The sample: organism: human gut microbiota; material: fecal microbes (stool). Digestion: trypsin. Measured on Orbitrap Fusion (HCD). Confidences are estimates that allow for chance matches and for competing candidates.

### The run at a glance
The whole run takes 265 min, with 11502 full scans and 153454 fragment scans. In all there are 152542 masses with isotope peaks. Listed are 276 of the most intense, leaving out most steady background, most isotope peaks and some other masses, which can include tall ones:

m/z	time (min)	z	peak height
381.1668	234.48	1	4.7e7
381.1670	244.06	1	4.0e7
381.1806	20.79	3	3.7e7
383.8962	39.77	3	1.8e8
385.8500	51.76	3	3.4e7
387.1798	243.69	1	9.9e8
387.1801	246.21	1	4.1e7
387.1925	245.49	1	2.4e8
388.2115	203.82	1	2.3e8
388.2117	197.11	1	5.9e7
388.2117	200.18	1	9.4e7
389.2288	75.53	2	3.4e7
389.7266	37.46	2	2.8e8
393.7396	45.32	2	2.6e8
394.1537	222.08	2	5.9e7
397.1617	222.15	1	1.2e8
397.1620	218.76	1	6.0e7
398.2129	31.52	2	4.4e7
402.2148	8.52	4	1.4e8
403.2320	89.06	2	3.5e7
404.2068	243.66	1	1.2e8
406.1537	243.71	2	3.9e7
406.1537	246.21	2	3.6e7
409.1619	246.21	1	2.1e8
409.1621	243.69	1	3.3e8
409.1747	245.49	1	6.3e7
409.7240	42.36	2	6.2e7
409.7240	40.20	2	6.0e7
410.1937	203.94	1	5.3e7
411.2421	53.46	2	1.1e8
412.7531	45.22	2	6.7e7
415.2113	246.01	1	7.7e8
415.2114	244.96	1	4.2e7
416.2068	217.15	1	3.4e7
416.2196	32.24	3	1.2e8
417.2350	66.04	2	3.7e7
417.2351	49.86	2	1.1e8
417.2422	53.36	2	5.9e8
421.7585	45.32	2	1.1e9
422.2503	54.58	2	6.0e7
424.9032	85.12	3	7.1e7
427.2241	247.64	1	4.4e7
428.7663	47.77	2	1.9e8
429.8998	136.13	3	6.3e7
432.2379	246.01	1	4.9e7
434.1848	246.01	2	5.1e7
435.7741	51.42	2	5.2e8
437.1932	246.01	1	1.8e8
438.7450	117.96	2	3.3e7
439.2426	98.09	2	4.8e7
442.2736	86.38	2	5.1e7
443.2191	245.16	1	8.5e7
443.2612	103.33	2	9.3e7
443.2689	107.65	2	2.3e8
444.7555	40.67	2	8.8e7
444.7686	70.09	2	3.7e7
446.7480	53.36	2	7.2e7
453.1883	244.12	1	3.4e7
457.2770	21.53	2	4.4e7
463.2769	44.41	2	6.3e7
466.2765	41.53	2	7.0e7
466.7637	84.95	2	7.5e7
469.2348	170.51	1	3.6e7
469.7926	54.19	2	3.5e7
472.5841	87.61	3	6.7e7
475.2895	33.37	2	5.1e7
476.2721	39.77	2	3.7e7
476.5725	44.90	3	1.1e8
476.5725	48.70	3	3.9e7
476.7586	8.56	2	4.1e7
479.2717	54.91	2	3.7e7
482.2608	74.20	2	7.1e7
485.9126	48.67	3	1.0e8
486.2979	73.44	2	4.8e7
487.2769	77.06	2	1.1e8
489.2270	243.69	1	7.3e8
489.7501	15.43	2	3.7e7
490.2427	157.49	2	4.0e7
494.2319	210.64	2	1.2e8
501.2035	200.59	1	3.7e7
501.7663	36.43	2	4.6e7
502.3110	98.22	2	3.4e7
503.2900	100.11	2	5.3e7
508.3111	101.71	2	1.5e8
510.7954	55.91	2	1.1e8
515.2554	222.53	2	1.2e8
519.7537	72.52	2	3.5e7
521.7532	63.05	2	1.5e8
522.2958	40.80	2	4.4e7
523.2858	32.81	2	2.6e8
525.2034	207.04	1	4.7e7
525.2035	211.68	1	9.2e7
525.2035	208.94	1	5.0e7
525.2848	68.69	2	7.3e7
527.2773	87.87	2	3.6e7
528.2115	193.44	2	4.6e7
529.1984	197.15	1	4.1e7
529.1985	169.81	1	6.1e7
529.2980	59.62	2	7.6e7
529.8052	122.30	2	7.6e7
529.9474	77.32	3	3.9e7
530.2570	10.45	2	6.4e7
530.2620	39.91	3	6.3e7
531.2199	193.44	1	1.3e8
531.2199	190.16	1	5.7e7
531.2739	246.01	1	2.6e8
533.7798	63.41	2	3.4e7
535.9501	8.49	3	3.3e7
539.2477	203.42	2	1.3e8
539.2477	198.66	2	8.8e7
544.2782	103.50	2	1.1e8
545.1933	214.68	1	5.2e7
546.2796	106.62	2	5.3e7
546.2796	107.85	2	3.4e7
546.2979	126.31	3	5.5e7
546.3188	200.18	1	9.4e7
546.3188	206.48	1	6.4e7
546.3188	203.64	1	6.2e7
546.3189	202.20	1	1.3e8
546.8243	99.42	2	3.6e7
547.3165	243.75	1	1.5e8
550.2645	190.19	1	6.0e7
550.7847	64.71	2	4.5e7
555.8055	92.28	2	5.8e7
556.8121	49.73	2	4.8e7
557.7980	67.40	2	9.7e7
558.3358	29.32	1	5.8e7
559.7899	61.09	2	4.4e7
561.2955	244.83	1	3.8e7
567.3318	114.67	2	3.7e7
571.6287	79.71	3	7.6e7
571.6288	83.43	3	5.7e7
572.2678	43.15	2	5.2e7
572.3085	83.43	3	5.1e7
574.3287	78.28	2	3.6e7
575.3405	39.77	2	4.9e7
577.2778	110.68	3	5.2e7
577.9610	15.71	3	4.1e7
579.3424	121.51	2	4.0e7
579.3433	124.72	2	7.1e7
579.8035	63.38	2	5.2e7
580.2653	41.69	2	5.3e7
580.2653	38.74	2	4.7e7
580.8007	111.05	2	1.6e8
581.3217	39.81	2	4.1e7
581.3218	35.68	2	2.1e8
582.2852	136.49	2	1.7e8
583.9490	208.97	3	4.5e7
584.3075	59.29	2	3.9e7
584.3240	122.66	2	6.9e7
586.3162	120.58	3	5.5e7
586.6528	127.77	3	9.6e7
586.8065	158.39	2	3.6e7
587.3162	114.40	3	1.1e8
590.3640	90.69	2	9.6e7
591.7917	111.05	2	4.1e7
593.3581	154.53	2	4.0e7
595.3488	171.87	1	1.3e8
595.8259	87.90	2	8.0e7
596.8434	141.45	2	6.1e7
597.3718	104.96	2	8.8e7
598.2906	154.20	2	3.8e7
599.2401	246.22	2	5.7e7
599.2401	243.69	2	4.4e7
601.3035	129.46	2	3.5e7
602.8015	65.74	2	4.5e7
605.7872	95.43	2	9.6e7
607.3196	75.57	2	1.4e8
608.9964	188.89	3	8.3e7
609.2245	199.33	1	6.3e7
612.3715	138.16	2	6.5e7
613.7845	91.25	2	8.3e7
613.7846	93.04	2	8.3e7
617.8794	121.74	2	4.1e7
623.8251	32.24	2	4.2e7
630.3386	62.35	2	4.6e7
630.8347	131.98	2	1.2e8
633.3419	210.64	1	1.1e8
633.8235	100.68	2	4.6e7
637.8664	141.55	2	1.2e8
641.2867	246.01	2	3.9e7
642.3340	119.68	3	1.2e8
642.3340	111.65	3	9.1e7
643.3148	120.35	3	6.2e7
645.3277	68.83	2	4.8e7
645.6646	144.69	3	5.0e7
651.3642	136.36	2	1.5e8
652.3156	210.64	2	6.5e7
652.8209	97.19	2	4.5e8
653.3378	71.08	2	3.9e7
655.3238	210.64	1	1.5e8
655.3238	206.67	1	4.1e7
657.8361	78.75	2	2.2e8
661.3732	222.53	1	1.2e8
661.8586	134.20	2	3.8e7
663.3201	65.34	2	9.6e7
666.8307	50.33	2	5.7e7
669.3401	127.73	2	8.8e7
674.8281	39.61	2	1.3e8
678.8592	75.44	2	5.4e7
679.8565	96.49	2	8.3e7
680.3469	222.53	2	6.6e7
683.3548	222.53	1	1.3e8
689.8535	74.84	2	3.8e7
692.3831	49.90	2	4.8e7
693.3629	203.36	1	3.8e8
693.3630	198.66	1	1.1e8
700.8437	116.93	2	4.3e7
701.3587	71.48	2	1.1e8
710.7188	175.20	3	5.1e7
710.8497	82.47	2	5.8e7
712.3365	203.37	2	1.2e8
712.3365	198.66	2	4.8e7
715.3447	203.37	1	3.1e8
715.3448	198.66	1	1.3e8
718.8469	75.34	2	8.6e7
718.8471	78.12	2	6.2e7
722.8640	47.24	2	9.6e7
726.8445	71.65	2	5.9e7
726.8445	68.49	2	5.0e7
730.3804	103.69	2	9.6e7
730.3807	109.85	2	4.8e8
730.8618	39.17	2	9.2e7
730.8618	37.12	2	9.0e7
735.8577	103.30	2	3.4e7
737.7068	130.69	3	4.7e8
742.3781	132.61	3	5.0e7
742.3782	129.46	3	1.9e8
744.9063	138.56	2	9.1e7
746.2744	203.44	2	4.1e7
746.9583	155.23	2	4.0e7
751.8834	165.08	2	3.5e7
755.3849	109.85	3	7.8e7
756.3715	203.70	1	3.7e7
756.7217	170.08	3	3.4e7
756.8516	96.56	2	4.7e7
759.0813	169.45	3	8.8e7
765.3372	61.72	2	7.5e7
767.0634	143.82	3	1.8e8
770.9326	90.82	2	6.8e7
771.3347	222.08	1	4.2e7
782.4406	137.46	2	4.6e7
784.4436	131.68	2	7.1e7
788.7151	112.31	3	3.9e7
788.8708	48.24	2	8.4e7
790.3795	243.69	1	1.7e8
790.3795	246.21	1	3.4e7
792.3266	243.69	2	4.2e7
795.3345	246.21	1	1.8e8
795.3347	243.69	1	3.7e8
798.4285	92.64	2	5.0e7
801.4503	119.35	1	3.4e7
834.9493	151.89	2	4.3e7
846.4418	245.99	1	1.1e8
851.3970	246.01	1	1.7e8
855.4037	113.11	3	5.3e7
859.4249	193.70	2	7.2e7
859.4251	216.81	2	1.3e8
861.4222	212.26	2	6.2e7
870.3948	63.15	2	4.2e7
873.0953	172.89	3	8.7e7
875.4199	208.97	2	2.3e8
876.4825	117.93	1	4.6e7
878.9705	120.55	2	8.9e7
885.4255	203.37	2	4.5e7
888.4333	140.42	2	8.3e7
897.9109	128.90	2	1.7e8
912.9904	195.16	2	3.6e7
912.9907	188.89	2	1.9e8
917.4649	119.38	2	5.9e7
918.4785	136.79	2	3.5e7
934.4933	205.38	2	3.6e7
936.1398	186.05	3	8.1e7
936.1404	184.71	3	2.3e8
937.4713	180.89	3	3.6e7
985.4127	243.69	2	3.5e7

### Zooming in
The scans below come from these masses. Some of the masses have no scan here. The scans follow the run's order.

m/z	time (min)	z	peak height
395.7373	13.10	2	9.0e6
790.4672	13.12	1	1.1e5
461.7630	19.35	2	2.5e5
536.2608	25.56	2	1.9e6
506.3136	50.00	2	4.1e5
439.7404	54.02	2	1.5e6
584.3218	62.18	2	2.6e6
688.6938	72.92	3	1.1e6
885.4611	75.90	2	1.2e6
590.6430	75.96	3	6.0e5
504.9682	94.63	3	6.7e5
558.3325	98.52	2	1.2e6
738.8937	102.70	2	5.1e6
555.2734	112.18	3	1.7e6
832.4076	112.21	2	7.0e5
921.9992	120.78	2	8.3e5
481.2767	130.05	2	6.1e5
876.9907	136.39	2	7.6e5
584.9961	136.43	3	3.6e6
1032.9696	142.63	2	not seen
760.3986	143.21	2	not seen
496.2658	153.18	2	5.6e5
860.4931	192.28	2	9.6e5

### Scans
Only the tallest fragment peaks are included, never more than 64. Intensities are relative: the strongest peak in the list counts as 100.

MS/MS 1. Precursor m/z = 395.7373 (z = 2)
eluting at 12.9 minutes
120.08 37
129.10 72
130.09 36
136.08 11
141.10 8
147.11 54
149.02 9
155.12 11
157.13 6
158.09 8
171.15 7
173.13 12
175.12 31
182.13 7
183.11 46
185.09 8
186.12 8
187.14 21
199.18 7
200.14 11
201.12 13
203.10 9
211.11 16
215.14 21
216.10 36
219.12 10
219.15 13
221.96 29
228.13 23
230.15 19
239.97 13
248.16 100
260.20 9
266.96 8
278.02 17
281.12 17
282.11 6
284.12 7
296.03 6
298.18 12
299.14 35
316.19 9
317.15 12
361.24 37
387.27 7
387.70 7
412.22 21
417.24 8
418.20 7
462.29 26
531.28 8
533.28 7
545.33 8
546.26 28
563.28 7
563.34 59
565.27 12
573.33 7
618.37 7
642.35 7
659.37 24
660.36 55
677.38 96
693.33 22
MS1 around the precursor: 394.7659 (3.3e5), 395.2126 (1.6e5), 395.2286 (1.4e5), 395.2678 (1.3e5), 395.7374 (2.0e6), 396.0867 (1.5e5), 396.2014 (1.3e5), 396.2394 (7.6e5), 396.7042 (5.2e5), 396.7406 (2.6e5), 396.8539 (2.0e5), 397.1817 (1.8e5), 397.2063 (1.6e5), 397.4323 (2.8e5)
Assignments: 147.11 [y_1 +K]; 248.16 [y_2 +T]; 361.24 [y_3 +I]; 462.29 [y_4 +T]; 563.34 [y_5 +T]; 677.38 [y_6 +N]; 228.13 [b_2 +IN]; 129.10 [y_1-H2O]; 130.09 [y_1-NH3]; 230.15 [y_2-H2O]; 545.33 [y_5-H2O]; 659.37 [y_6-H2O]; 660.36 [y_6-NH3]; 211.11 [b_2-NH3]; 412.22 [b_4-H2O]; 200.14 [a_2]; 185.09 [TT-H2O internal]; 187.14 [TI-CO internal]; 203.10 [TT internal]; 215.14 [TI internal]; 216.10 [NT internal]; 298.18 [TTI-H2O internal]; 299.14 [NTT-H2O internal]; 316.19 [TTI internal]; 317.15 [NTT internal]; 417.24 [TTIT internal]
Best hit: INTTITK
Conf.: 0.99
Not ruled out: none

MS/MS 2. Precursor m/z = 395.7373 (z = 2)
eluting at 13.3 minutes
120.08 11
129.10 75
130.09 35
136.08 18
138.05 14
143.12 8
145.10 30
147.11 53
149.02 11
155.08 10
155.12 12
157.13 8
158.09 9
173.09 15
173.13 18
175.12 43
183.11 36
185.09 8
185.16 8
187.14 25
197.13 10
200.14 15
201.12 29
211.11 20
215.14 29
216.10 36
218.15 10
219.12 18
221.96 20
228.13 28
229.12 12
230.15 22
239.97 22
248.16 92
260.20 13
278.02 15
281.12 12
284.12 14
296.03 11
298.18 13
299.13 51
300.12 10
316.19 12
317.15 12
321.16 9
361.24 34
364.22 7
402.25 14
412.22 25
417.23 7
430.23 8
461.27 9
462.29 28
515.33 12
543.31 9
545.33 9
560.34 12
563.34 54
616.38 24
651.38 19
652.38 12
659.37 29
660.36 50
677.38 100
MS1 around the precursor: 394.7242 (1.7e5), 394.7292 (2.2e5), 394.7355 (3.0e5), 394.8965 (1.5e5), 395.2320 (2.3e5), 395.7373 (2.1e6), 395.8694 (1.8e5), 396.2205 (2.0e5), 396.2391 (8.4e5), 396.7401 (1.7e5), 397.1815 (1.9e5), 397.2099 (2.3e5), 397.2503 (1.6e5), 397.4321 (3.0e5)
Same precursor as scan 1 and at about the same time. Shared peaks include scan 1's b_2, y_1, y_2, y_3, y_4, y_5 and y_6.
Assignments: 147.11 [y_1 +K]; 248.16 [y_2 +T]; 361.24 [y_3 +I]; 462.29 [y_4 +T]; 563.34 [y_5 +T]; 677.38 [y_6 +N]; 228.13 [b_2 +IN]; 430.23 [b_4 +TT]; 543.31 [b_5 +I]; 129.10 [y_1-H2O]; 130.09 [y_1-NH3]; 230.15 [y_2-H2O]; 545.33 [y_5-H2O]; 659.37 [y_6-H2O]; 660.36 [y_6-NH3]; 211.11 [b_2-NH3]; 412.22 [b_4-H2O]; 200.14 [a_2]; 187.14 [TI-CO internal]; 197.13 [TI-H2O internal]; 215.14 [TI internal]; 216.10 [NT internal]; 298.18 [TTI-H2O internal]; 299.13 [NTT-H2O internal]; 316.19 [TTI internal]; 317.15 [NTT internal]; 417.23 [TTIT internal]
Best hit: INTTITK
Conf.: 0.99
Not ruled out: none

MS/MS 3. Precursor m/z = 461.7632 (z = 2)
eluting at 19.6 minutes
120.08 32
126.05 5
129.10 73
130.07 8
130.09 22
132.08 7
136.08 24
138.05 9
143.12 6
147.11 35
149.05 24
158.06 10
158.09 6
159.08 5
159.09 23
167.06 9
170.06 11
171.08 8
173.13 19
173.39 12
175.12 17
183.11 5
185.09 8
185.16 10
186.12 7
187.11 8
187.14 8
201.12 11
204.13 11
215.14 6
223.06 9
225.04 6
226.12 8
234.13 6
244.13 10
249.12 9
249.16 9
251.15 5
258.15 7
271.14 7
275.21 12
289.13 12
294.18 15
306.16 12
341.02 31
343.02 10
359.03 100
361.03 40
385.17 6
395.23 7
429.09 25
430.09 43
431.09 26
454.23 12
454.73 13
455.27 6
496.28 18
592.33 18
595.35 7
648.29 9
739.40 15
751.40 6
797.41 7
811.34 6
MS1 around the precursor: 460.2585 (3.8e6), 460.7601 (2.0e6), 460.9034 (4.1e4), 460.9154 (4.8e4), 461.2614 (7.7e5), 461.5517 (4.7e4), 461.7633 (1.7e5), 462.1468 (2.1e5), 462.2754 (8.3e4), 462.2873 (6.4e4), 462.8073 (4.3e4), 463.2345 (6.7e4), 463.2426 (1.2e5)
Assignments: nothing assigned
Best hit: none found

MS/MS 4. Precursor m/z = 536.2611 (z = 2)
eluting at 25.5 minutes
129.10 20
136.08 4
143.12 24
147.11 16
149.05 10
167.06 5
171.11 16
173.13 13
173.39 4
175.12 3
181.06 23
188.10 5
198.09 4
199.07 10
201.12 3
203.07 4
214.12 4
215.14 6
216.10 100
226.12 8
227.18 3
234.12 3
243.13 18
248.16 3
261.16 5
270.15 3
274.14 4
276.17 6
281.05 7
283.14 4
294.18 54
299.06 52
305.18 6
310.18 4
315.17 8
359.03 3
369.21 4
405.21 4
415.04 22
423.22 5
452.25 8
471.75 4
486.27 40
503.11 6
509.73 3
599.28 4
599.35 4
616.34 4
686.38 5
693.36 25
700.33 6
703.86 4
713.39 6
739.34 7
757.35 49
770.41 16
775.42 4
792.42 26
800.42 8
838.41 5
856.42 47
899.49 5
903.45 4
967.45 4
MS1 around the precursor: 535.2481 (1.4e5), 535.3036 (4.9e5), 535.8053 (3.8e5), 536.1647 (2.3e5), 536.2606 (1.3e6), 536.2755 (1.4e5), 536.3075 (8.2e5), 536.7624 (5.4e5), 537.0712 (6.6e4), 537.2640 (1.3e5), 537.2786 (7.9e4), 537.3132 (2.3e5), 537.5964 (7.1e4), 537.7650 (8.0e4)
Assignments: 147.11 [y_1 +K]; 248.16 [y_2 +T]; 305.18 [y_3 +G]; 599.28 [y_5 +MY]; 700.33 [y_6 +T]; 757.35 [y_7 +G]; 856.42 [y_8 +V]; 216.10 [b_2 +SQ]; 315.17 [b_3 +V]; 129.10 [y_1-H2O]; 739.34 [y_7-H2O]; 838.41 [y_8-H2O]; 967.45 [y_9-NH3]; 198.09 [b_2-H2O]; 199.07 [b_2-NH3]; 188.10 [a_2]; 136.08 [Imm-Y]
Best hit: SQVGTMYGTK
Conf.: 0.99
Not ruled out: none

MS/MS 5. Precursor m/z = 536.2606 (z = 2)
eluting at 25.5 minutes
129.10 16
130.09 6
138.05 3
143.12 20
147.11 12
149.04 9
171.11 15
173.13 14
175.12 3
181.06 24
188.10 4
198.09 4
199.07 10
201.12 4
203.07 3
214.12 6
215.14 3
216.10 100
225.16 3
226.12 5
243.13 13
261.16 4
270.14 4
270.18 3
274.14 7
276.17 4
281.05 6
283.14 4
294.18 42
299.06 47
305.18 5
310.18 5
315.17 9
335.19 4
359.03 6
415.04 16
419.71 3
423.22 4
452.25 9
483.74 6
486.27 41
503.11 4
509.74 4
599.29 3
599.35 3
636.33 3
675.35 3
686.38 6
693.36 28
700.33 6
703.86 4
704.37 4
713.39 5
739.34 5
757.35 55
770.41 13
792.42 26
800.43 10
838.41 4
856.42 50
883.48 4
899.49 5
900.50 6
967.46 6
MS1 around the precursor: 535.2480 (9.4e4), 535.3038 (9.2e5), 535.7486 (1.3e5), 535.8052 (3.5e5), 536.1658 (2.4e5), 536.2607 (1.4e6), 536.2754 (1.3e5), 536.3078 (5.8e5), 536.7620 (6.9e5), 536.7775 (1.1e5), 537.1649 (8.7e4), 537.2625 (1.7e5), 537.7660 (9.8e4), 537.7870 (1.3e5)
Same precursor as scan 4 and at about the same time. Recurring here: scan 4's b_2, b_3, y_1, y_3, y_5, y_6, y_7 and y_8.
Assignments: 147.11 [y_1 +K]; 305.18 [y_3 +GT]; 599.29 [y_5 +MY]; 700.33 [y_6 +T]; 757.35 [y_7 +G]; 856.42 [y_8 +V]; 216.10 [b_2 +SQ]; 315.17 [b_3 +V]; 129.10 [y_1-H2O]; 130.09 [y_1-NH3]; 739.34 [y_7-H2O]; 838.41 [y_8-H2O]; 419.71 [y_8-H2O^2+]; 967.46 [y_9-NH3]; 483.74 [y_9-H2O^2+]; 198.09 [b_2-H2O]; 199.07 [b_2-NH3]; 188.10 [a_2]
Best hit: SQVGTMYGTK
Conf.: 0.99
Not ruled out: none

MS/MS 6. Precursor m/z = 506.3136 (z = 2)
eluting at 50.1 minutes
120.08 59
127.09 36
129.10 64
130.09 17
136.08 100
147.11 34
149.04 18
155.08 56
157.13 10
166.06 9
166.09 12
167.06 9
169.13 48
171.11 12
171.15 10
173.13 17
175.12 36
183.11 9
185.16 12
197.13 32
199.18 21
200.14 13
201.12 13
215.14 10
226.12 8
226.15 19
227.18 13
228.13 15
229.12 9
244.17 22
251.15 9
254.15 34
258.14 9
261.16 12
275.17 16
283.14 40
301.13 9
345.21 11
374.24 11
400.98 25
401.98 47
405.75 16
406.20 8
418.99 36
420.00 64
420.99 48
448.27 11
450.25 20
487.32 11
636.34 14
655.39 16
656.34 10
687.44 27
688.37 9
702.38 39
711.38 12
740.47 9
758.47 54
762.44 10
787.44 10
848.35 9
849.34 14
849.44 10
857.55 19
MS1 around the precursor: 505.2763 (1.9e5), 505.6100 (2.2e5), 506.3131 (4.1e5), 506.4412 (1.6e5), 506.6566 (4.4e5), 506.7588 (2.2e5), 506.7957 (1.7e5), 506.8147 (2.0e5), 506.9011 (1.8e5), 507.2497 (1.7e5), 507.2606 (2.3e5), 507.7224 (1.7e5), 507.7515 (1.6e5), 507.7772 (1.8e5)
Assignments: 147.11 [y_1 +K]; 275.17 [y_2 +Q]; 374.24 [y_3 +V]; 487.32 [y_4 +L]; 687.44 [y_6 +TV]; 758.47 [y_7 +A]; 857.55 [y_8 +V]; 155.08 [b_2 +GP]; 254.15 [b_3 +V]; 129.10 [y_1-H2O]; 130.09 [y_1-NH3]; 258.14 [y_2-NH3]; 740.47 [y_7-H2O]; 127.09 [a_2]; 226.15 [a_3]
Best hit: GPVATVLVQK
Conf.: 0.99
Not ruled out: none

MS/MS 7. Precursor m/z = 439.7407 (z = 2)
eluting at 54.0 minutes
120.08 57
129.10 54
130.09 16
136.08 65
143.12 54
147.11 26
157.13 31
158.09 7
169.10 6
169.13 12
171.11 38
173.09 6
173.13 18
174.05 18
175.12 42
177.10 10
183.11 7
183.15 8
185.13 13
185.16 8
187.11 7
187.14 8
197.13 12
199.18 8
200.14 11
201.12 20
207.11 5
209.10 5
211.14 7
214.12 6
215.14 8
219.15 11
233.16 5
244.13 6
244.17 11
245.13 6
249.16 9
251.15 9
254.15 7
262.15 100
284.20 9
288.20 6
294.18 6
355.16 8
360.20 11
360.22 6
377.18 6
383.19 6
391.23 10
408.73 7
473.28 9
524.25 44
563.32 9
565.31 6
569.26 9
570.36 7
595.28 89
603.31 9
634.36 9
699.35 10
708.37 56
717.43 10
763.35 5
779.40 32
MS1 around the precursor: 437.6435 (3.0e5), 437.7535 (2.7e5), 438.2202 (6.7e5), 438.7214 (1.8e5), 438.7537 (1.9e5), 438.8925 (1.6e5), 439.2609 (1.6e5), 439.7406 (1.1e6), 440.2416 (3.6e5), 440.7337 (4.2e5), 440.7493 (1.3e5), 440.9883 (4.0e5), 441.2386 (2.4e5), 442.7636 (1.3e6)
Assignments: 175.12 [y_1 +R]; 262.15 [y_2 +S]; 377.18 [y_3 +D]; 524.25 [y_4 +F]; 595.28 [y_5 +A]; 708.37 [y_6 +I]; 779.40 [y_7 +A]; 171.11 [b_2 +VA]; 284.20 [b_3 +I]; 158.09 [y_1-NH3]; 245.13 [y_2-NH3]; 143.12 [a_2]; 157.13 [AI-CO internal]; 185.13 [AI internal]; 120.08 [Imm-F]
Best hit: VAIAFDSR
Conf.: 0.99
Not ruled out: none

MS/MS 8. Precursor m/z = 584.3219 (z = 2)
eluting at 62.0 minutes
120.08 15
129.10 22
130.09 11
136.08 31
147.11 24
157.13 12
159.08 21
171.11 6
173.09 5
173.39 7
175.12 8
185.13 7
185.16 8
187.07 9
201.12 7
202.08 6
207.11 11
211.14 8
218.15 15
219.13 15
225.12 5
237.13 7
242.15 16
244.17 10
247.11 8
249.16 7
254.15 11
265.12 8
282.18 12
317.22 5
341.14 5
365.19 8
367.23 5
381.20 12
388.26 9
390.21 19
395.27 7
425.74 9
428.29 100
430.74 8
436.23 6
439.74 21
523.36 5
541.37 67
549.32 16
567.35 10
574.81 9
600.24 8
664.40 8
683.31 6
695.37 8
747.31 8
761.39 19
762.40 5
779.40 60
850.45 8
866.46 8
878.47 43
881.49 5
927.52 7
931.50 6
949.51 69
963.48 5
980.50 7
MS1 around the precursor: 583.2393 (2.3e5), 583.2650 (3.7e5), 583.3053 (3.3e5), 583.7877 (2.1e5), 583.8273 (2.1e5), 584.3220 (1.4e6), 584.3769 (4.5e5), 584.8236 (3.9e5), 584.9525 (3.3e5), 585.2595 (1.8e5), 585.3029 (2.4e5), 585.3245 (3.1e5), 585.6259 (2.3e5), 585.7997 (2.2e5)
Assignments: 219.13 [y_2 +IS]; 931.50 [y_9]; 237.13 [b_2 +VH]; 365.19 [b_3 +Q]; 436.23 [b_4 +A]; 549.32 [b_5 +L]; 779.40 [b_7 +TE]; 390.21 [b_7^2+]; 878.47 [b_8 +V]; 439.74 [b_8^2+]; 949.51 [b_9 +A]; 201.12 [y_2-H2O]; 761.39 [b_7-H2O]; 381.20 [b_7-H2O^2+]; 430.74 [b_8-H2O^2+]
Best hit: VHQALTEVAIS
Conf.: 0.99
Not ruled out: none

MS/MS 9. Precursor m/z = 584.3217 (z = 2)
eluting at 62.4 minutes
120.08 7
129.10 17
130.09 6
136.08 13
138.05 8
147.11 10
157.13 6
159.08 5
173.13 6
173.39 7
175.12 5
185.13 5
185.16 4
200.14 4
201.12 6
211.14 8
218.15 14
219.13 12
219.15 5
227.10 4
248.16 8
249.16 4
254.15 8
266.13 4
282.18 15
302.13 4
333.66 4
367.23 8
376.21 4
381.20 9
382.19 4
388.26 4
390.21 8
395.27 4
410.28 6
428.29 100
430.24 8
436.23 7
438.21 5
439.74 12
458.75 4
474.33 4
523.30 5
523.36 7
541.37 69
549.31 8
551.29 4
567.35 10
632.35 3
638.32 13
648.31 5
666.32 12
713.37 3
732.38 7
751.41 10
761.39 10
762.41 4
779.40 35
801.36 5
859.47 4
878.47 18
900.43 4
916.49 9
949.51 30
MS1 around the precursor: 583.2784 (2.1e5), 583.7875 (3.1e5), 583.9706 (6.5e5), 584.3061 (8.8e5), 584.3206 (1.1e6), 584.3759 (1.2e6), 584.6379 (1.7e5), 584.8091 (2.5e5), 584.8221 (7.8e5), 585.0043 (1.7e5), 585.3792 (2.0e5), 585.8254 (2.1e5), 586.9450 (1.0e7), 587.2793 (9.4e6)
Same precursor as scan 8 and at about the same time. Shared peaks include that scan's b_4, b_5, b_7, b_7^2+, b_8, b_8^2+, b_9 and y_2.
Assignments: 219.13 [y_2 +IS]; 436.23 [b_4]; 549.31 [b_5 +L]; 779.40 [b_7 +TE]; 390.21 [b_7^2+]; 878.47 [b_8 +V]; 439.74 [b_8^2+]; 949.51 [b_9 +A]; 201.12 [y_2-H2O]; 632.35 [b_6-H2O]; 761.39 [b_7-H2O]; 381.20 [b_7-H2O^2+]; 751.41 [a_7]
Best hit: VHQALTEVAIS
Conf.: 0.99
Not ruled out: none

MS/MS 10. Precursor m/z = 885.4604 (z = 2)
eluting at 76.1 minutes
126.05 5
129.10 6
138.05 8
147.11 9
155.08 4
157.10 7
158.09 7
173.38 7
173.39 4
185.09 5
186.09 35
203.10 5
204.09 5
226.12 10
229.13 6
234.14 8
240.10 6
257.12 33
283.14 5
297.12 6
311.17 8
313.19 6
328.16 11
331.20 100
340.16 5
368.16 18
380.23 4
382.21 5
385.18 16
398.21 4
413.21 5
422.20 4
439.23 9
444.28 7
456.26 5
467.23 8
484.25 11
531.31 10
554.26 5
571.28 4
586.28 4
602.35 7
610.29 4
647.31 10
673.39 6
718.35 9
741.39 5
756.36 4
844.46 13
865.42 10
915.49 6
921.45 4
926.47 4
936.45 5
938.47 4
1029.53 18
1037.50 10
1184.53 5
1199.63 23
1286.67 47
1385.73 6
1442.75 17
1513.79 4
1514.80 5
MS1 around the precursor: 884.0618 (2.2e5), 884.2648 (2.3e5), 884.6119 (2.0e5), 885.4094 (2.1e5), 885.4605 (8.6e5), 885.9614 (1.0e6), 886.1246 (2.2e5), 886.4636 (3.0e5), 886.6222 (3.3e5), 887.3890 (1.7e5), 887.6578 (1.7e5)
Assignments: 147.11 [y_1 +K]; 234.14 [y_2 +S]; 331.20 [y_3 +P]; 444.28 [y_4 +I]; 531.31 [y_5 +S]; 602.35 [y_6 +A]; 673.39 [y_7 +A]; 844.46 [y_9 +GN]; 915.49 [y_10 +A]; 1029.53 [y_11 +N]; 1199.63 [y_13 +GL]; 1286.67 [y_14 +S]; 1385.73 [y_15 +V]; 1442.75 [y_16 +G]; 1513.79 [y_17 +A]; 186.09 [b_2 +NA]; 257.12 [b_3 +A]; 328.16 [b_4 +A]; 385.18 [b_5 +G]; 484.25 [b_6 +V]; 571.28 [b_7 +S]; 741.39 [b_9 +GL]; 926.47 [b_11 +NA]; 129.10 [y_1-H2O]; 313.19 [y_3-H2O]; 240.10 [b_3-NH3]; 368.16 [b_5-NH3]; 467.23 [b_6-NH3]; 554.26 [b_7-NH3]; 610.29 [b_8-H2O]; 158.09 [a_2]; 229.13 [a_3]; 456.26 [a_6]; 157.10 [GV internal]; 185.09 [PS internal]; 1514.80 [y_17 isotope]
Best hit: NAAAGVSGLNAGNAASIPSK
Conf.: 0.99
Not ruled out: none

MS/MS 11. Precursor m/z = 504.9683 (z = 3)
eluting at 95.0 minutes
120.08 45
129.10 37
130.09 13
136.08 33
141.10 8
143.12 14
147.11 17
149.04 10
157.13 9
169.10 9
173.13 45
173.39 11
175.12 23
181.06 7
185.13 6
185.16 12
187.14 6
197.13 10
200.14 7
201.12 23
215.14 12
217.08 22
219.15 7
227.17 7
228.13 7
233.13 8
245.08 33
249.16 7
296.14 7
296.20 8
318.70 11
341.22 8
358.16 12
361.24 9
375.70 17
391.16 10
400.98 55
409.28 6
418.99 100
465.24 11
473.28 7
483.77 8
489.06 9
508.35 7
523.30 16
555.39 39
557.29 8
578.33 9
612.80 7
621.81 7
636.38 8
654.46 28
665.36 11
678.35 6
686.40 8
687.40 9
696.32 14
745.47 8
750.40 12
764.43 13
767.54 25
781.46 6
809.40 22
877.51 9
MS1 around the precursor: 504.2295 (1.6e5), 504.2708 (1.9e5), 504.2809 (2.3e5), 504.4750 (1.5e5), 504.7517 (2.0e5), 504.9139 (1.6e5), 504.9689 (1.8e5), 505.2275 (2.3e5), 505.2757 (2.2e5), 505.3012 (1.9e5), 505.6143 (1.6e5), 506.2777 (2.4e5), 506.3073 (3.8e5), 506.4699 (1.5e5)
Assignments: 147.11 [y_1 +K]; 465.24 [y_4 +FGN]; 578.33 [y_5 +L]; 665.36 [y_6 +S]; 764.43 [y_7 +V]; 877.51 [y_8 +L]; 523.30 [b_5]; 636.38 [b_6 +I]; 318.70 [b_6^2+]; 129.10 [y_1-H2O]; 130.09 [y_1-NH3]; 120.08 [Imm-F]
Best hit: KVTGHILVSLFGNK
Conf.: 0.99
Not ruled out: none

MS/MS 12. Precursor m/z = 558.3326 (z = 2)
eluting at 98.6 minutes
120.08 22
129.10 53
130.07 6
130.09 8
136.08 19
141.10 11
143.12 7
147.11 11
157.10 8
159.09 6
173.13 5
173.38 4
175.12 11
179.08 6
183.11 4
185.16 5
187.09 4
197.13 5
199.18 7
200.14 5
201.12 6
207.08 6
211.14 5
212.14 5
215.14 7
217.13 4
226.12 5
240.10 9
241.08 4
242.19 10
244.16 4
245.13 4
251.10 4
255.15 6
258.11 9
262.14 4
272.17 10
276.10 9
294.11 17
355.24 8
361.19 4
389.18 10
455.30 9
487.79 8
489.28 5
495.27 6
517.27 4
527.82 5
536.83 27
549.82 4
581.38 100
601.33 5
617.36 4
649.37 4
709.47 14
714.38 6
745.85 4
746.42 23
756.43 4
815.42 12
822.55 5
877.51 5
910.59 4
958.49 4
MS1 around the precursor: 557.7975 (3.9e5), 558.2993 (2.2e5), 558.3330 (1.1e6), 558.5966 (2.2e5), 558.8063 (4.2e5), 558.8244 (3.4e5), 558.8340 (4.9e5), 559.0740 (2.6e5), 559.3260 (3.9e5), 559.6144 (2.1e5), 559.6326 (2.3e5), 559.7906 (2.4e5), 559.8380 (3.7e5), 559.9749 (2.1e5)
Assignments: 175.12 [y_1 +R]; 272.17 [y_2 +P]; 581.38 [y_5 +PLV]; 709.47 [y_6 +K]; 355.24 [y_6^2+]; 822.55 [y_7 +L]; 455.30 [y_8^2+ +S]; 207.08 [b_1 +(+43.01)-Y]; 294.11 [b_2 +S]; 255.15 [y_2-NH3]; 276.10 [b_2-H2O]; 389.18 [b_3-H2O]; 517.27 [b_4-H2O]; 179.08 [a_1]; 549.82 [prec-NH3^2+]; 136.08 [Imm-Y]
Best hit: (+43.01)-YSLKPLVPR
Conf.: 0.85
Not ruled out: none

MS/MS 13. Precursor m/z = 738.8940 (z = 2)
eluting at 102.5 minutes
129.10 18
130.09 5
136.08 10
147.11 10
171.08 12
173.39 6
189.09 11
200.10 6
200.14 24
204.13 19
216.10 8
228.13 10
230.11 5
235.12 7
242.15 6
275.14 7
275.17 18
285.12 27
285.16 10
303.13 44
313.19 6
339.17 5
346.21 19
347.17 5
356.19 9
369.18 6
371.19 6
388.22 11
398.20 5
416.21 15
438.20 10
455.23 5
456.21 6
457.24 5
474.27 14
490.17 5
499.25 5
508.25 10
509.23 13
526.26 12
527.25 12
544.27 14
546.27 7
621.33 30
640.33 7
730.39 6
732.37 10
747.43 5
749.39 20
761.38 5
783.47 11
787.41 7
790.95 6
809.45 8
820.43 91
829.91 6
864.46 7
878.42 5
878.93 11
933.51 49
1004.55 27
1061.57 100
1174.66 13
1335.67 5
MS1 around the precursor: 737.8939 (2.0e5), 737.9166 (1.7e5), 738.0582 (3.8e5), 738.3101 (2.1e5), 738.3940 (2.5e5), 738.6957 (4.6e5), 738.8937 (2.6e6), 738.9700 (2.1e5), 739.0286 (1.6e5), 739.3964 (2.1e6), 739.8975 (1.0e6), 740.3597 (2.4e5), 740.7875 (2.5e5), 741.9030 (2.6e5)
Assignments: 147.11 [y_1 +K]; 204.13 [y_2 +G]; 275.17 [y_3 +A]; 346.21 [y_4 +A]; 474.27 [y_5 +Q]; 621.33 [y_6 +F]; 749.39 [y_7 +Q]; 820.43 [y_8 +A]; 933.51 [y_9 +I]; 1004.55 [y_10 +A]; 1061.57 [y_11 +G]; 1174.66 [y_12 +L]; 189.09 [b_2 +ST]; 303.13 [b_3 +N]; 416.21 [b_4 +L]; 544.27 [b_6 +GA]; 129.10 [y_1-H2O]; 130.09 [y_1-NH3]; 457.24 [y_5-NH3]; 732.37 [y_7-NH3]; 171.08 [b_2-H2O]; 285.12 [b_3-H2O]; 398.20 [b_4-H2O]; 455.23 [b_5-H2O]; 456.21 [b_5-NH3]; 526.26 [b_6-H2O]; 527.25 [b_6-NH3]; 640.33 [b_7-NH3]; 275.14 [a_3]; 388.22 [a_4]; 730.39 [prec-NH3^2+]; 200.10 [AQ internal]; 200.14 [NL-CO internal]; 216.10 [TN internal]; 228.13 [NL internal]; 242.15 [LGA internal]; 285.16 [NLG internal]; 313.19 [IAQ internal]; 347.17 [AQF internal]; 356.19 [NLGA internal]
Best hit: STNLGAIAQFQAAGK
Conf.: 0.99
Not ruled out: none

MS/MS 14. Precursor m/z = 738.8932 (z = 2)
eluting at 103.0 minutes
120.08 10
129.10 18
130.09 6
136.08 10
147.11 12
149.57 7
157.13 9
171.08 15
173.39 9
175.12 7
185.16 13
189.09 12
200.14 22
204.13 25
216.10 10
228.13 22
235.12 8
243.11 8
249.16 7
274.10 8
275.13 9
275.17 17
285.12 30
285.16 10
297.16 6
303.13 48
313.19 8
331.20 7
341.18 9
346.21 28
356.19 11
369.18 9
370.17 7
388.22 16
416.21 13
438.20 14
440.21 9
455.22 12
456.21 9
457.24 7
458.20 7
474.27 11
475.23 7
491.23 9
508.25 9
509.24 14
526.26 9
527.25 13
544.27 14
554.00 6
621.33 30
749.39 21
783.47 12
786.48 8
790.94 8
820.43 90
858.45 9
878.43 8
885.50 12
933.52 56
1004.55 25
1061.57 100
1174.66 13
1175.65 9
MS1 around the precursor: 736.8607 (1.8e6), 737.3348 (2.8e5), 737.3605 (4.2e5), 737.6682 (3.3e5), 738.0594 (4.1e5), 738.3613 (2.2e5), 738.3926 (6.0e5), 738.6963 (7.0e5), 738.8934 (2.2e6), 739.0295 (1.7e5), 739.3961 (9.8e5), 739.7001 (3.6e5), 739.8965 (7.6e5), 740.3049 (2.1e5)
Same precursor as scan 13 and at about the same time. The peaks in common include that scan's y_5, y_6, y_7, y_8, y_9, y_10, y_11 and y_12.
Assignments: 147.11 [y_1 +K]; 204.13 [y_2 +G]; 275.17 [y_3 +A]; 346.21 [y_4 +A]; 474.27 [y_5 +Q]; 621.33 [y_6 +F]; 749.39 [y_7 +Q]; 820.43 [y_8 +A]; 933.52 [y_9 +I]; 1004.55 [y_10 +A]; 1061.57 [y_11 +G]; 1174.66 [y_12 +L]; 189.09 [b_2 +ST]; 303.13 [b_3 +N]; 416.21 [b_4 +L]; 544.27 [b_6 +GA]; 129.10 [y_1-H2O]; 130.09 [y_1-NH3]; 457.24 [y_5-NH3]; 171.08 [b_2-H2O]; 285.12 [b_3-H2O]; 455.22 [b_5-H2O]; 456.21 [b_5-NH3]; 526.26 [b_6-H2O]; 527.25 [b_6-NH3]; 275.13 [a_3]; 388.22 [a_4]; 200.14 [NL-CO internal]; 216.10 [TN internal]; 228.13 [NL internal]; 285.16 [NLG internal]; 313.19 [IAQ internal]; 356.19 [NLGA internal]; 475.23 [AQFQ internal]; 120.08 [Imm-F]
Best hit: STNLGAIAQFQAAGK
Conf.: 0.99
Not ruled out: none

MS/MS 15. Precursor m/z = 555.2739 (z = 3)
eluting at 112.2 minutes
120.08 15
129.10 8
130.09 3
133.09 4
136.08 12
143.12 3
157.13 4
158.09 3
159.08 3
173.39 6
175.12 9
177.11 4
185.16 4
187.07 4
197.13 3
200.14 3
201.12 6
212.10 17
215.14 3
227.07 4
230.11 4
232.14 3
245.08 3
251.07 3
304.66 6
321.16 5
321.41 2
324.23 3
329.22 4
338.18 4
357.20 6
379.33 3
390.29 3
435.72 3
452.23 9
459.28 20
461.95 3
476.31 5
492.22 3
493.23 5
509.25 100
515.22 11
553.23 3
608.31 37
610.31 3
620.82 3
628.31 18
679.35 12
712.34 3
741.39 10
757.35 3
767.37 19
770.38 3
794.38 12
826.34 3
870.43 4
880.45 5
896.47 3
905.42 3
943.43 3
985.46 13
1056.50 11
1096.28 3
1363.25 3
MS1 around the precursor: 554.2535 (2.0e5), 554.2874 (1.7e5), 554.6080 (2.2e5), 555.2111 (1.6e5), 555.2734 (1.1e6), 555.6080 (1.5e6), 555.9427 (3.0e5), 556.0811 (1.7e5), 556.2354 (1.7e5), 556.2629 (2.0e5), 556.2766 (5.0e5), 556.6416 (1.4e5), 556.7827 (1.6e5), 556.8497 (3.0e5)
Assignments: 175.12 [y_1 +R]; 338.18 [y_2 +Y]; 452.23 [y_3 +N]; 509.25 [y_4 +G]; 608.31 [y_5 +V]; 304.66 [y_5^2+]; 679.35 [y_6 +A]; 794.38 [y_7 +D]; 515.22 [b_4]; 628.31 [b_5 +L]; 741.39 [b_6 +L]; 870.43 [b_7 +E]; 435.72 [b_7^2+]; 985.46 [b_8 +D]; 493.23 [b_8^2+]; 1056.50 [b_9 +A]; 158.09 [y_1-NH3]; 321.16 [y_2-NH3]; 492.22 [y_4-NH3]; 159.08 [DA-CO internal]; 187.07 [DA internal]; 227.07 [ED-H2O internal]; 245.08 [ED internal]; 120.08 [Imm-F]; 136.08 [Imm-Y]
Best hit: FTHELLEDAVGNYR
Conf.: 0.99
Not ruled out: none

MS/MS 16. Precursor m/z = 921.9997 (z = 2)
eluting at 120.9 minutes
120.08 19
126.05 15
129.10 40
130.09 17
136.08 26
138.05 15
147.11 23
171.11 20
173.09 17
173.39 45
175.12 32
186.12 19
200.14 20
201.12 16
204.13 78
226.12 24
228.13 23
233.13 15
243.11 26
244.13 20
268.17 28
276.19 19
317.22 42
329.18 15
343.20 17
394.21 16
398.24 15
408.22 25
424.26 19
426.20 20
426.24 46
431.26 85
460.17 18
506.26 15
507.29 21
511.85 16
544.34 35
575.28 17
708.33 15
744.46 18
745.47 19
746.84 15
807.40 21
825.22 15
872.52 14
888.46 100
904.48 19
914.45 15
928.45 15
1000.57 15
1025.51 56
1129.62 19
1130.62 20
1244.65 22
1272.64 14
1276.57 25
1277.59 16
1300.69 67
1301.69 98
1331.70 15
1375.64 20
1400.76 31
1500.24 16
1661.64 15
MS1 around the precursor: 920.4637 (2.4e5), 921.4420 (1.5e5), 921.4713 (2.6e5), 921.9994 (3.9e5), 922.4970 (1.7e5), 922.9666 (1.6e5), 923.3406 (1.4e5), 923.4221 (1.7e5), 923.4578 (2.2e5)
Assignments: 147.11 [y_1 +K]; 204.13 [y_2 +G]; 317.22 [y_3 +L]; 431.26 [y_4 +N]; 544.34 [y_5 +I]; 744.46 [y_7 +SL]; 872.52 [y_8 +Q]; 1000.57 [y_9 +Q]; 1129.62 [y_10 +E]; 1300.69 [y_12 +GN]; 173.09 [b_2 +AT]; 343.20 [b_4 +IG]; 129.10 [y_1-H2O]; 130.09 [y_1-NH3]; 186.12 [y_2-H2O]; 268.17 [b_3-H2O]; 426.24 [b_5-H2O]; 329.18 [QSL internal]; 398.24 [INLG internal]; 1130.62 [y_10 isotope]; 1301.69 [y_12 isotope]
Best hit: ATIGTVGNEQQSLINLGK
Conf.: 0.99
Not ruled out: none

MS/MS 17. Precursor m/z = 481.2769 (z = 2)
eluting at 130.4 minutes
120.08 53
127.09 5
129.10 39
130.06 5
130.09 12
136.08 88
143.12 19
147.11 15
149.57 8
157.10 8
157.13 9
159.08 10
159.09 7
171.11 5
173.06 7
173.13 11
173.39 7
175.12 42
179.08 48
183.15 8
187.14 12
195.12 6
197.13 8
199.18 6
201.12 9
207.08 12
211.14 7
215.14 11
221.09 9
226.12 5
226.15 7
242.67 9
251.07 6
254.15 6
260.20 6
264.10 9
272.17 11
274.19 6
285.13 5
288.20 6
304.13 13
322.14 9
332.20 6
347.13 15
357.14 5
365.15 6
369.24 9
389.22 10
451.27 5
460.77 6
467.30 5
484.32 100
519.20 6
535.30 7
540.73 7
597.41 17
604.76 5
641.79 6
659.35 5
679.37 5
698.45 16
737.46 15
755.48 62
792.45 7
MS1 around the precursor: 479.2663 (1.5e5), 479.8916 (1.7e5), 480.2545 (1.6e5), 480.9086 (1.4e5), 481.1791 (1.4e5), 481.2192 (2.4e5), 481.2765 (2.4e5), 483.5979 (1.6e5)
Assignments: 175.12 [y_1 +R]; 274.19 [y_2 +V]; 484.32 [y_4 +PI]; 242.67 [y_4^2+]; 597.41 [y_5 +I]; 698.45 [y_6 +T]; 755.48 [y_7 +G]; 207.08 [b_1 +(+43.01)-Y]; 264.10 [b_2 +G]; 365.15 [b_3 +T]; 467.30 [y_4-NH3]; 737.46 [y_7-H2O]; 369.24 [y_7-H2O^2+]; 347.13 [b_3-H2O]; 179.08 [a_1]; 159.08 [GT internal]; 183.15 [IP-CO internal]; 187.14 [TI-CO internal]; 197.13 [TI-H2O internal]; 211.14 [IP internal]; 215.14 [TI internal]; 136.08 [Imm-Y]
Best hit: (+43.01)-YGTIPIVR
Conf.: 0.45
Not ruled out: (+43.01)-YGTLPIVR [0.45]
The I/L forms fit the peaks equally well.

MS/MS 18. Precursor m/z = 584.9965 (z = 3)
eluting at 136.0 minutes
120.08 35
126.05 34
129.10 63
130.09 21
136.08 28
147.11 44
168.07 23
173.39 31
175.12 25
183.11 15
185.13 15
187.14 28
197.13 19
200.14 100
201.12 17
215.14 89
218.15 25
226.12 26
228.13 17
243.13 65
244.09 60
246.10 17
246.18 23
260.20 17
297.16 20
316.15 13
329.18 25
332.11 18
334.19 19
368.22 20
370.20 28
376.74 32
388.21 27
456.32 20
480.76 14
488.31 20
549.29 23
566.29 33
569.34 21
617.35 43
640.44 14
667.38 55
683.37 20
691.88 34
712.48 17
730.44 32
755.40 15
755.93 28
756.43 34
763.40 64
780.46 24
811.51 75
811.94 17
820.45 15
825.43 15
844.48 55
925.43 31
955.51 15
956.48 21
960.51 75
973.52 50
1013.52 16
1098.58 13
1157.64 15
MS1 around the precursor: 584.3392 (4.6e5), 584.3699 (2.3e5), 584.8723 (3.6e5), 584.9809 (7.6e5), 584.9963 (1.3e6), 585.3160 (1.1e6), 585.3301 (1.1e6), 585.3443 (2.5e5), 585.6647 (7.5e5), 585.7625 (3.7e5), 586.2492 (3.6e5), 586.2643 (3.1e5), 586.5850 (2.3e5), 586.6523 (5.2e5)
Assignments: 147.11 [y_1 +K]; 246.18 [y_2 +V]; 488.31 [y_4 +EI]; 617.35 [y_5 +E]; 730.44 [y_6 +L]; 844.48 [y_7 +N]; 973.52 [y_8 +E]; 1157.64 [y_10 +AL]; 691.88 [y_12^2+ +PQ]; 755.93 [y_13^2+ +K]; 820.45 [y_14^2+ +E]; 243.13 [b_2 +IE]; 667.38 [b_6]; 334.19 [b_6^2+]; 780.46 [b_7 +L]; 129.10 [y_1-H2O]; 130.09 [y_1-NH3]; 955.51 [y_8-H2O]; 956.48 [y_8-NH3]; 683.37 [y_12-NH3^2+]; 811.94 [y_14-NH3^2+]; 215.14 [a_2]; 297.16 [PQA internal]; 756.43 [y_13^2+ isotope]
Best hit: IEKPQALENLEEIVK
Conf.: 0.99
Not ruled out: none

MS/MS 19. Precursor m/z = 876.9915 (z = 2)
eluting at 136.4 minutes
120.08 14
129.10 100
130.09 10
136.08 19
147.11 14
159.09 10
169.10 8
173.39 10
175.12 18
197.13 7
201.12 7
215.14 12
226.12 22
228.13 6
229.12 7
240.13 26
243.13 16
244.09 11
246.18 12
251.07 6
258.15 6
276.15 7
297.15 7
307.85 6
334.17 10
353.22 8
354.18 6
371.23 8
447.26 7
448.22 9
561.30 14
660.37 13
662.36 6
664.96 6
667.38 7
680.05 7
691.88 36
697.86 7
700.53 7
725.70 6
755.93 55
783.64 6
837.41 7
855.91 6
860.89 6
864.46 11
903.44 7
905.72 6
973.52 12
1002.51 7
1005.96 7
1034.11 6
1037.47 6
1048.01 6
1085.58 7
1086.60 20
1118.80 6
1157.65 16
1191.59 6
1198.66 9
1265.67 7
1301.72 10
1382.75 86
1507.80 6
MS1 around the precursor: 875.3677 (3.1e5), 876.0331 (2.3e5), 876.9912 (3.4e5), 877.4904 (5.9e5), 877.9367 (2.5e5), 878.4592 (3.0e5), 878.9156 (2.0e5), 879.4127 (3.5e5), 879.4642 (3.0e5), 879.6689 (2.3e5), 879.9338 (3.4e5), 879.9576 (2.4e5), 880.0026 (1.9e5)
Same neutral mass as scan 18, at another charge and at about the same time. The peaks in common include scan 18's b_2, b_6, y_1, y_2, y_8, y_10, y_12^2+ and y_13^2+.
Assignments: 147.11 [y_1 +K]; 246.18 [y_2 +V]; 973.52 [y_8]; 1086.60 [y_9 +L]; 1157.65 [y_10 +A]; 1382.75 [y_12 +PQ]; 691.88 [y_12^2+]; 755.93 [y_13^2+ +K]; 243.13 [b_2 +IE]; 371.23 [b_3 +K]; 667.38 [b_6 +PQA]; 1265.67 [b_11]; 697.86 [b_12^2+ +E]; 1507.80 [b_13 +I]; 129.10 [y_1-H2O]; 130.09 [y_1-NH3]; 353.22 [b_3-H2O]; 215.14 [a_2]; 297.15 [PQA internal]
Best hit: IEKPQALENLEEIVK
Conf.: 0.99
Not ruled out: none

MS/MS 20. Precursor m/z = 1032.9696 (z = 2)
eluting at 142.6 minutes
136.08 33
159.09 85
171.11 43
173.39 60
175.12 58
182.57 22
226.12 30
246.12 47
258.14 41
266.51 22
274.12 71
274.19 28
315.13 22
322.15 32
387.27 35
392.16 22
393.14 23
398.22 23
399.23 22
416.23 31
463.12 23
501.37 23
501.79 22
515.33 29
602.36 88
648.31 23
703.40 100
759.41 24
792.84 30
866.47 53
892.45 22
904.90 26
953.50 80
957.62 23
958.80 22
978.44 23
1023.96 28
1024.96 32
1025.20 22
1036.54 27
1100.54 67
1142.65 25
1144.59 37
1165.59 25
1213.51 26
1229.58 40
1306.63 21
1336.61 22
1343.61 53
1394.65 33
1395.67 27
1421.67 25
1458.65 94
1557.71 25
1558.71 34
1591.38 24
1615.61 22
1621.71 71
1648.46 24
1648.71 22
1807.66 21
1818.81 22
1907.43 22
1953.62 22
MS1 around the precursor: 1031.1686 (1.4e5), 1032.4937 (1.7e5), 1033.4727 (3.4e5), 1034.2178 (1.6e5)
Assignments: 175.12 [y_1 +R]; 274.19 [y_2 +V]; 387.27 [y_3 +L]; 515.33 [y_4 +Q]; 602.36 [y_5 +S]; 703.40 [y_6 +T]; 866.47 [y_7 +Y]; 953.50 [y_8 +S]; 1100.54 [y_9 +M(+15.99)]; 1229.58 [y_10 +E]; 1343.61 [y_11 +N]; 1458.65 [y_12 +D]; 1621.71 [y_13 +Y]; 171.11 [b_2 +VA]; 258.14 [b_3 +S]; 1036.54 [y_9-CH4SO]; 1165.59 [y_10-CH4SO]; 1394.65 [y_12-CH4SO]; 1557.71 [y_13-CH4SO]; 1023.96 [prec-H2O^2+]; 246.12 [SW-CO internal]; 274.12 [SW internal]; 393.14 [YDN internal]; 136.08 [Imm-Y]; 159.09 [Imm-W]; 1558.71 [y_13-CH4SO isotope]
Best hit: VASWYDNEM(+15.99)SYTSQLVR
Conf.: 0.99
Not ruled out: none

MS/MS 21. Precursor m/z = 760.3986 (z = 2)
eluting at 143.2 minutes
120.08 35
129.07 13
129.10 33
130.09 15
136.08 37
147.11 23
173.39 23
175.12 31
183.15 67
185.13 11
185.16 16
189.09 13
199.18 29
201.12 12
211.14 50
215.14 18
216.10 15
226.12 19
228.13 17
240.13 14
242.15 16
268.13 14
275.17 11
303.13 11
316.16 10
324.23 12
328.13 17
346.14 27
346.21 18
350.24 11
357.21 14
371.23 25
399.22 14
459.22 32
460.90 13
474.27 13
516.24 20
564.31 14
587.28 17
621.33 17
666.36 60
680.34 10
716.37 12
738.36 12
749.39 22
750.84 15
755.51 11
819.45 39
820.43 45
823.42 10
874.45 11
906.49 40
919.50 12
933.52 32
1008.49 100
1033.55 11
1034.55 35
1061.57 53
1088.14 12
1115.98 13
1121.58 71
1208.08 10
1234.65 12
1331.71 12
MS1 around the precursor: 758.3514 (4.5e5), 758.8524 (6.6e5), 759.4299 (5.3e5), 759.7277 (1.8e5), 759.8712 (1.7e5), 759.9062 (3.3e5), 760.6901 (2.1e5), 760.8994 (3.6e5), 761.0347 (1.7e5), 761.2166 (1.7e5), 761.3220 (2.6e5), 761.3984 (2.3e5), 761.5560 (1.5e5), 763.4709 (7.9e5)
Assignments: nothing assigned
Best hit: unidentified

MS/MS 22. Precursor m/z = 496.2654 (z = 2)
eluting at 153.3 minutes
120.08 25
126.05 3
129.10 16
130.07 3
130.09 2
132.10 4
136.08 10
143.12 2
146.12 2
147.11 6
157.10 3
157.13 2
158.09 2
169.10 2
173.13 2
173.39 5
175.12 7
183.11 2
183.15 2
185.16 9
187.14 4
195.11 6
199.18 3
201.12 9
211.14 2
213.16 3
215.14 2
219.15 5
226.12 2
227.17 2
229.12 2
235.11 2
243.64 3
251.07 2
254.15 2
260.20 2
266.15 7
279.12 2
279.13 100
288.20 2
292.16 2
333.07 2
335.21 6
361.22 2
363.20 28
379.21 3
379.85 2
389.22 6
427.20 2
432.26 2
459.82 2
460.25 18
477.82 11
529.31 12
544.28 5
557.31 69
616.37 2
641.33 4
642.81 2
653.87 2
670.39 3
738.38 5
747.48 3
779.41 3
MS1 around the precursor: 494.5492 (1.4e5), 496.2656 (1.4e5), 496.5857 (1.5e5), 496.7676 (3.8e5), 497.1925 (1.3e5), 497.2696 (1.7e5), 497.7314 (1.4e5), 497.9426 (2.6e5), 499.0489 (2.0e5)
Assignments: nothing assigned
Best hit: none found

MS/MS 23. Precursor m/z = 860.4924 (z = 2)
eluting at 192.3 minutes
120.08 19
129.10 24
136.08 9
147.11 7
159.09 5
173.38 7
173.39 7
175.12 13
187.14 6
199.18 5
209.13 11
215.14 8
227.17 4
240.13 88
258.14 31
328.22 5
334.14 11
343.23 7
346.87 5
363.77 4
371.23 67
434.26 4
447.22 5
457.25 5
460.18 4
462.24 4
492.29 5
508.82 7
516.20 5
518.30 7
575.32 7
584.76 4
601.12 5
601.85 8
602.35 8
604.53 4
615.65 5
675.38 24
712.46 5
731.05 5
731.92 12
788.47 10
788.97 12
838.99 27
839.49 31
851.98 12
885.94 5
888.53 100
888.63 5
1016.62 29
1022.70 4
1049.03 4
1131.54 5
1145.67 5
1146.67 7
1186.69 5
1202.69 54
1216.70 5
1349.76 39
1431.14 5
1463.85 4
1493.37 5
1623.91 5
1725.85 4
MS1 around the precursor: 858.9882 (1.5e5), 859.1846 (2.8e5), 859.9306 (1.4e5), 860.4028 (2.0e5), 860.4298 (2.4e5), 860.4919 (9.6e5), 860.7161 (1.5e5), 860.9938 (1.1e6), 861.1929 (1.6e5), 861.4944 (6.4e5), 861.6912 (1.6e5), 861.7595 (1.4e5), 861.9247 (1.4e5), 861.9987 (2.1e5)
Assignments: 175.12 [y_1 +R]; 492.29 [y_4 +FGI]; 888.53 [y_8]; 1016.62 [y_9 +K]; 508.82 [y_9^2+]; 1145.67 [y_10 +E]; 1202.69 [y_11 +G]; 601.85 [y_11^2+]; 1349.76 [y_12 +F]; 675.38 [y_12^2+]; 731.92 [y_13^2+ +L]; 788.47 [y_14^2+ +L]; 258.14 [b_2 +(+43.01)-TL]; 371.23 [b_3 +L]; 518.30 [b_4 +F]; 575.32 [b_5 +G]; 240.13 [b_2-H2O]; 343.23 [a_3]; 851.98 [prec-NH3^2+]; 199.18 [LL-CO internal]; 227.17 [LL internal]; 334.14 [FGE internal]; 447.22 [LFGE internal]; 462.24 [FGEK internal]; 120.08 [Imm-F]; 602.35 [y_11^2+ isotope]; 788.97 [y_14^2+ isotope]
Best hit: (+43.01)-TLLFGEKPVTVFGIR
Conf.: 0.90
Not ruled out: none

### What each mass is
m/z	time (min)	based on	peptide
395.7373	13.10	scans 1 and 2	INTTITK
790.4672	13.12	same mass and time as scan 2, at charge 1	INTTITK
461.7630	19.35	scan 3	not assigned
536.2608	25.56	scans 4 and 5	SQVGTMYGTK
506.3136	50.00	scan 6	GPVATVLVQK
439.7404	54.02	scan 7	VAIAFDSR
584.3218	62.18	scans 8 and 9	VHQALTEVAIS
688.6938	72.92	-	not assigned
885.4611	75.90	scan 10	NAAAGVSGLNAGNAASIPSK
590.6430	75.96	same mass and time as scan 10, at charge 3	NAAAGVSGLNAGNAASIPSK
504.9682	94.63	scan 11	KVTGHILVSLFGNK
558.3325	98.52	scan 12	(+43.01)-YSLKPLVPR
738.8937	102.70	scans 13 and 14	STNLGAIAQFQAAGK
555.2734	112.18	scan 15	FTHELLEDAVGNYR
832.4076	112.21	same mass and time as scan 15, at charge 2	FTHELLEDAVGNYR
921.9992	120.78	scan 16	ATIGTVGNEQQSLINLGK
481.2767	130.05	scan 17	(+43.01)-YGTIPIVR (I or L uncertain)
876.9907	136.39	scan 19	IEKPQALENLEEIVK
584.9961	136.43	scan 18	IEKPQALENLEEIVK
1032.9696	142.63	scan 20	VASWYDNEM(+15.99)SYTSQLVR
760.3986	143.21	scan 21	not assigned
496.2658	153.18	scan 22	not assigned
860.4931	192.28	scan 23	(+43.01)-TLLFGEKPVTVFGIR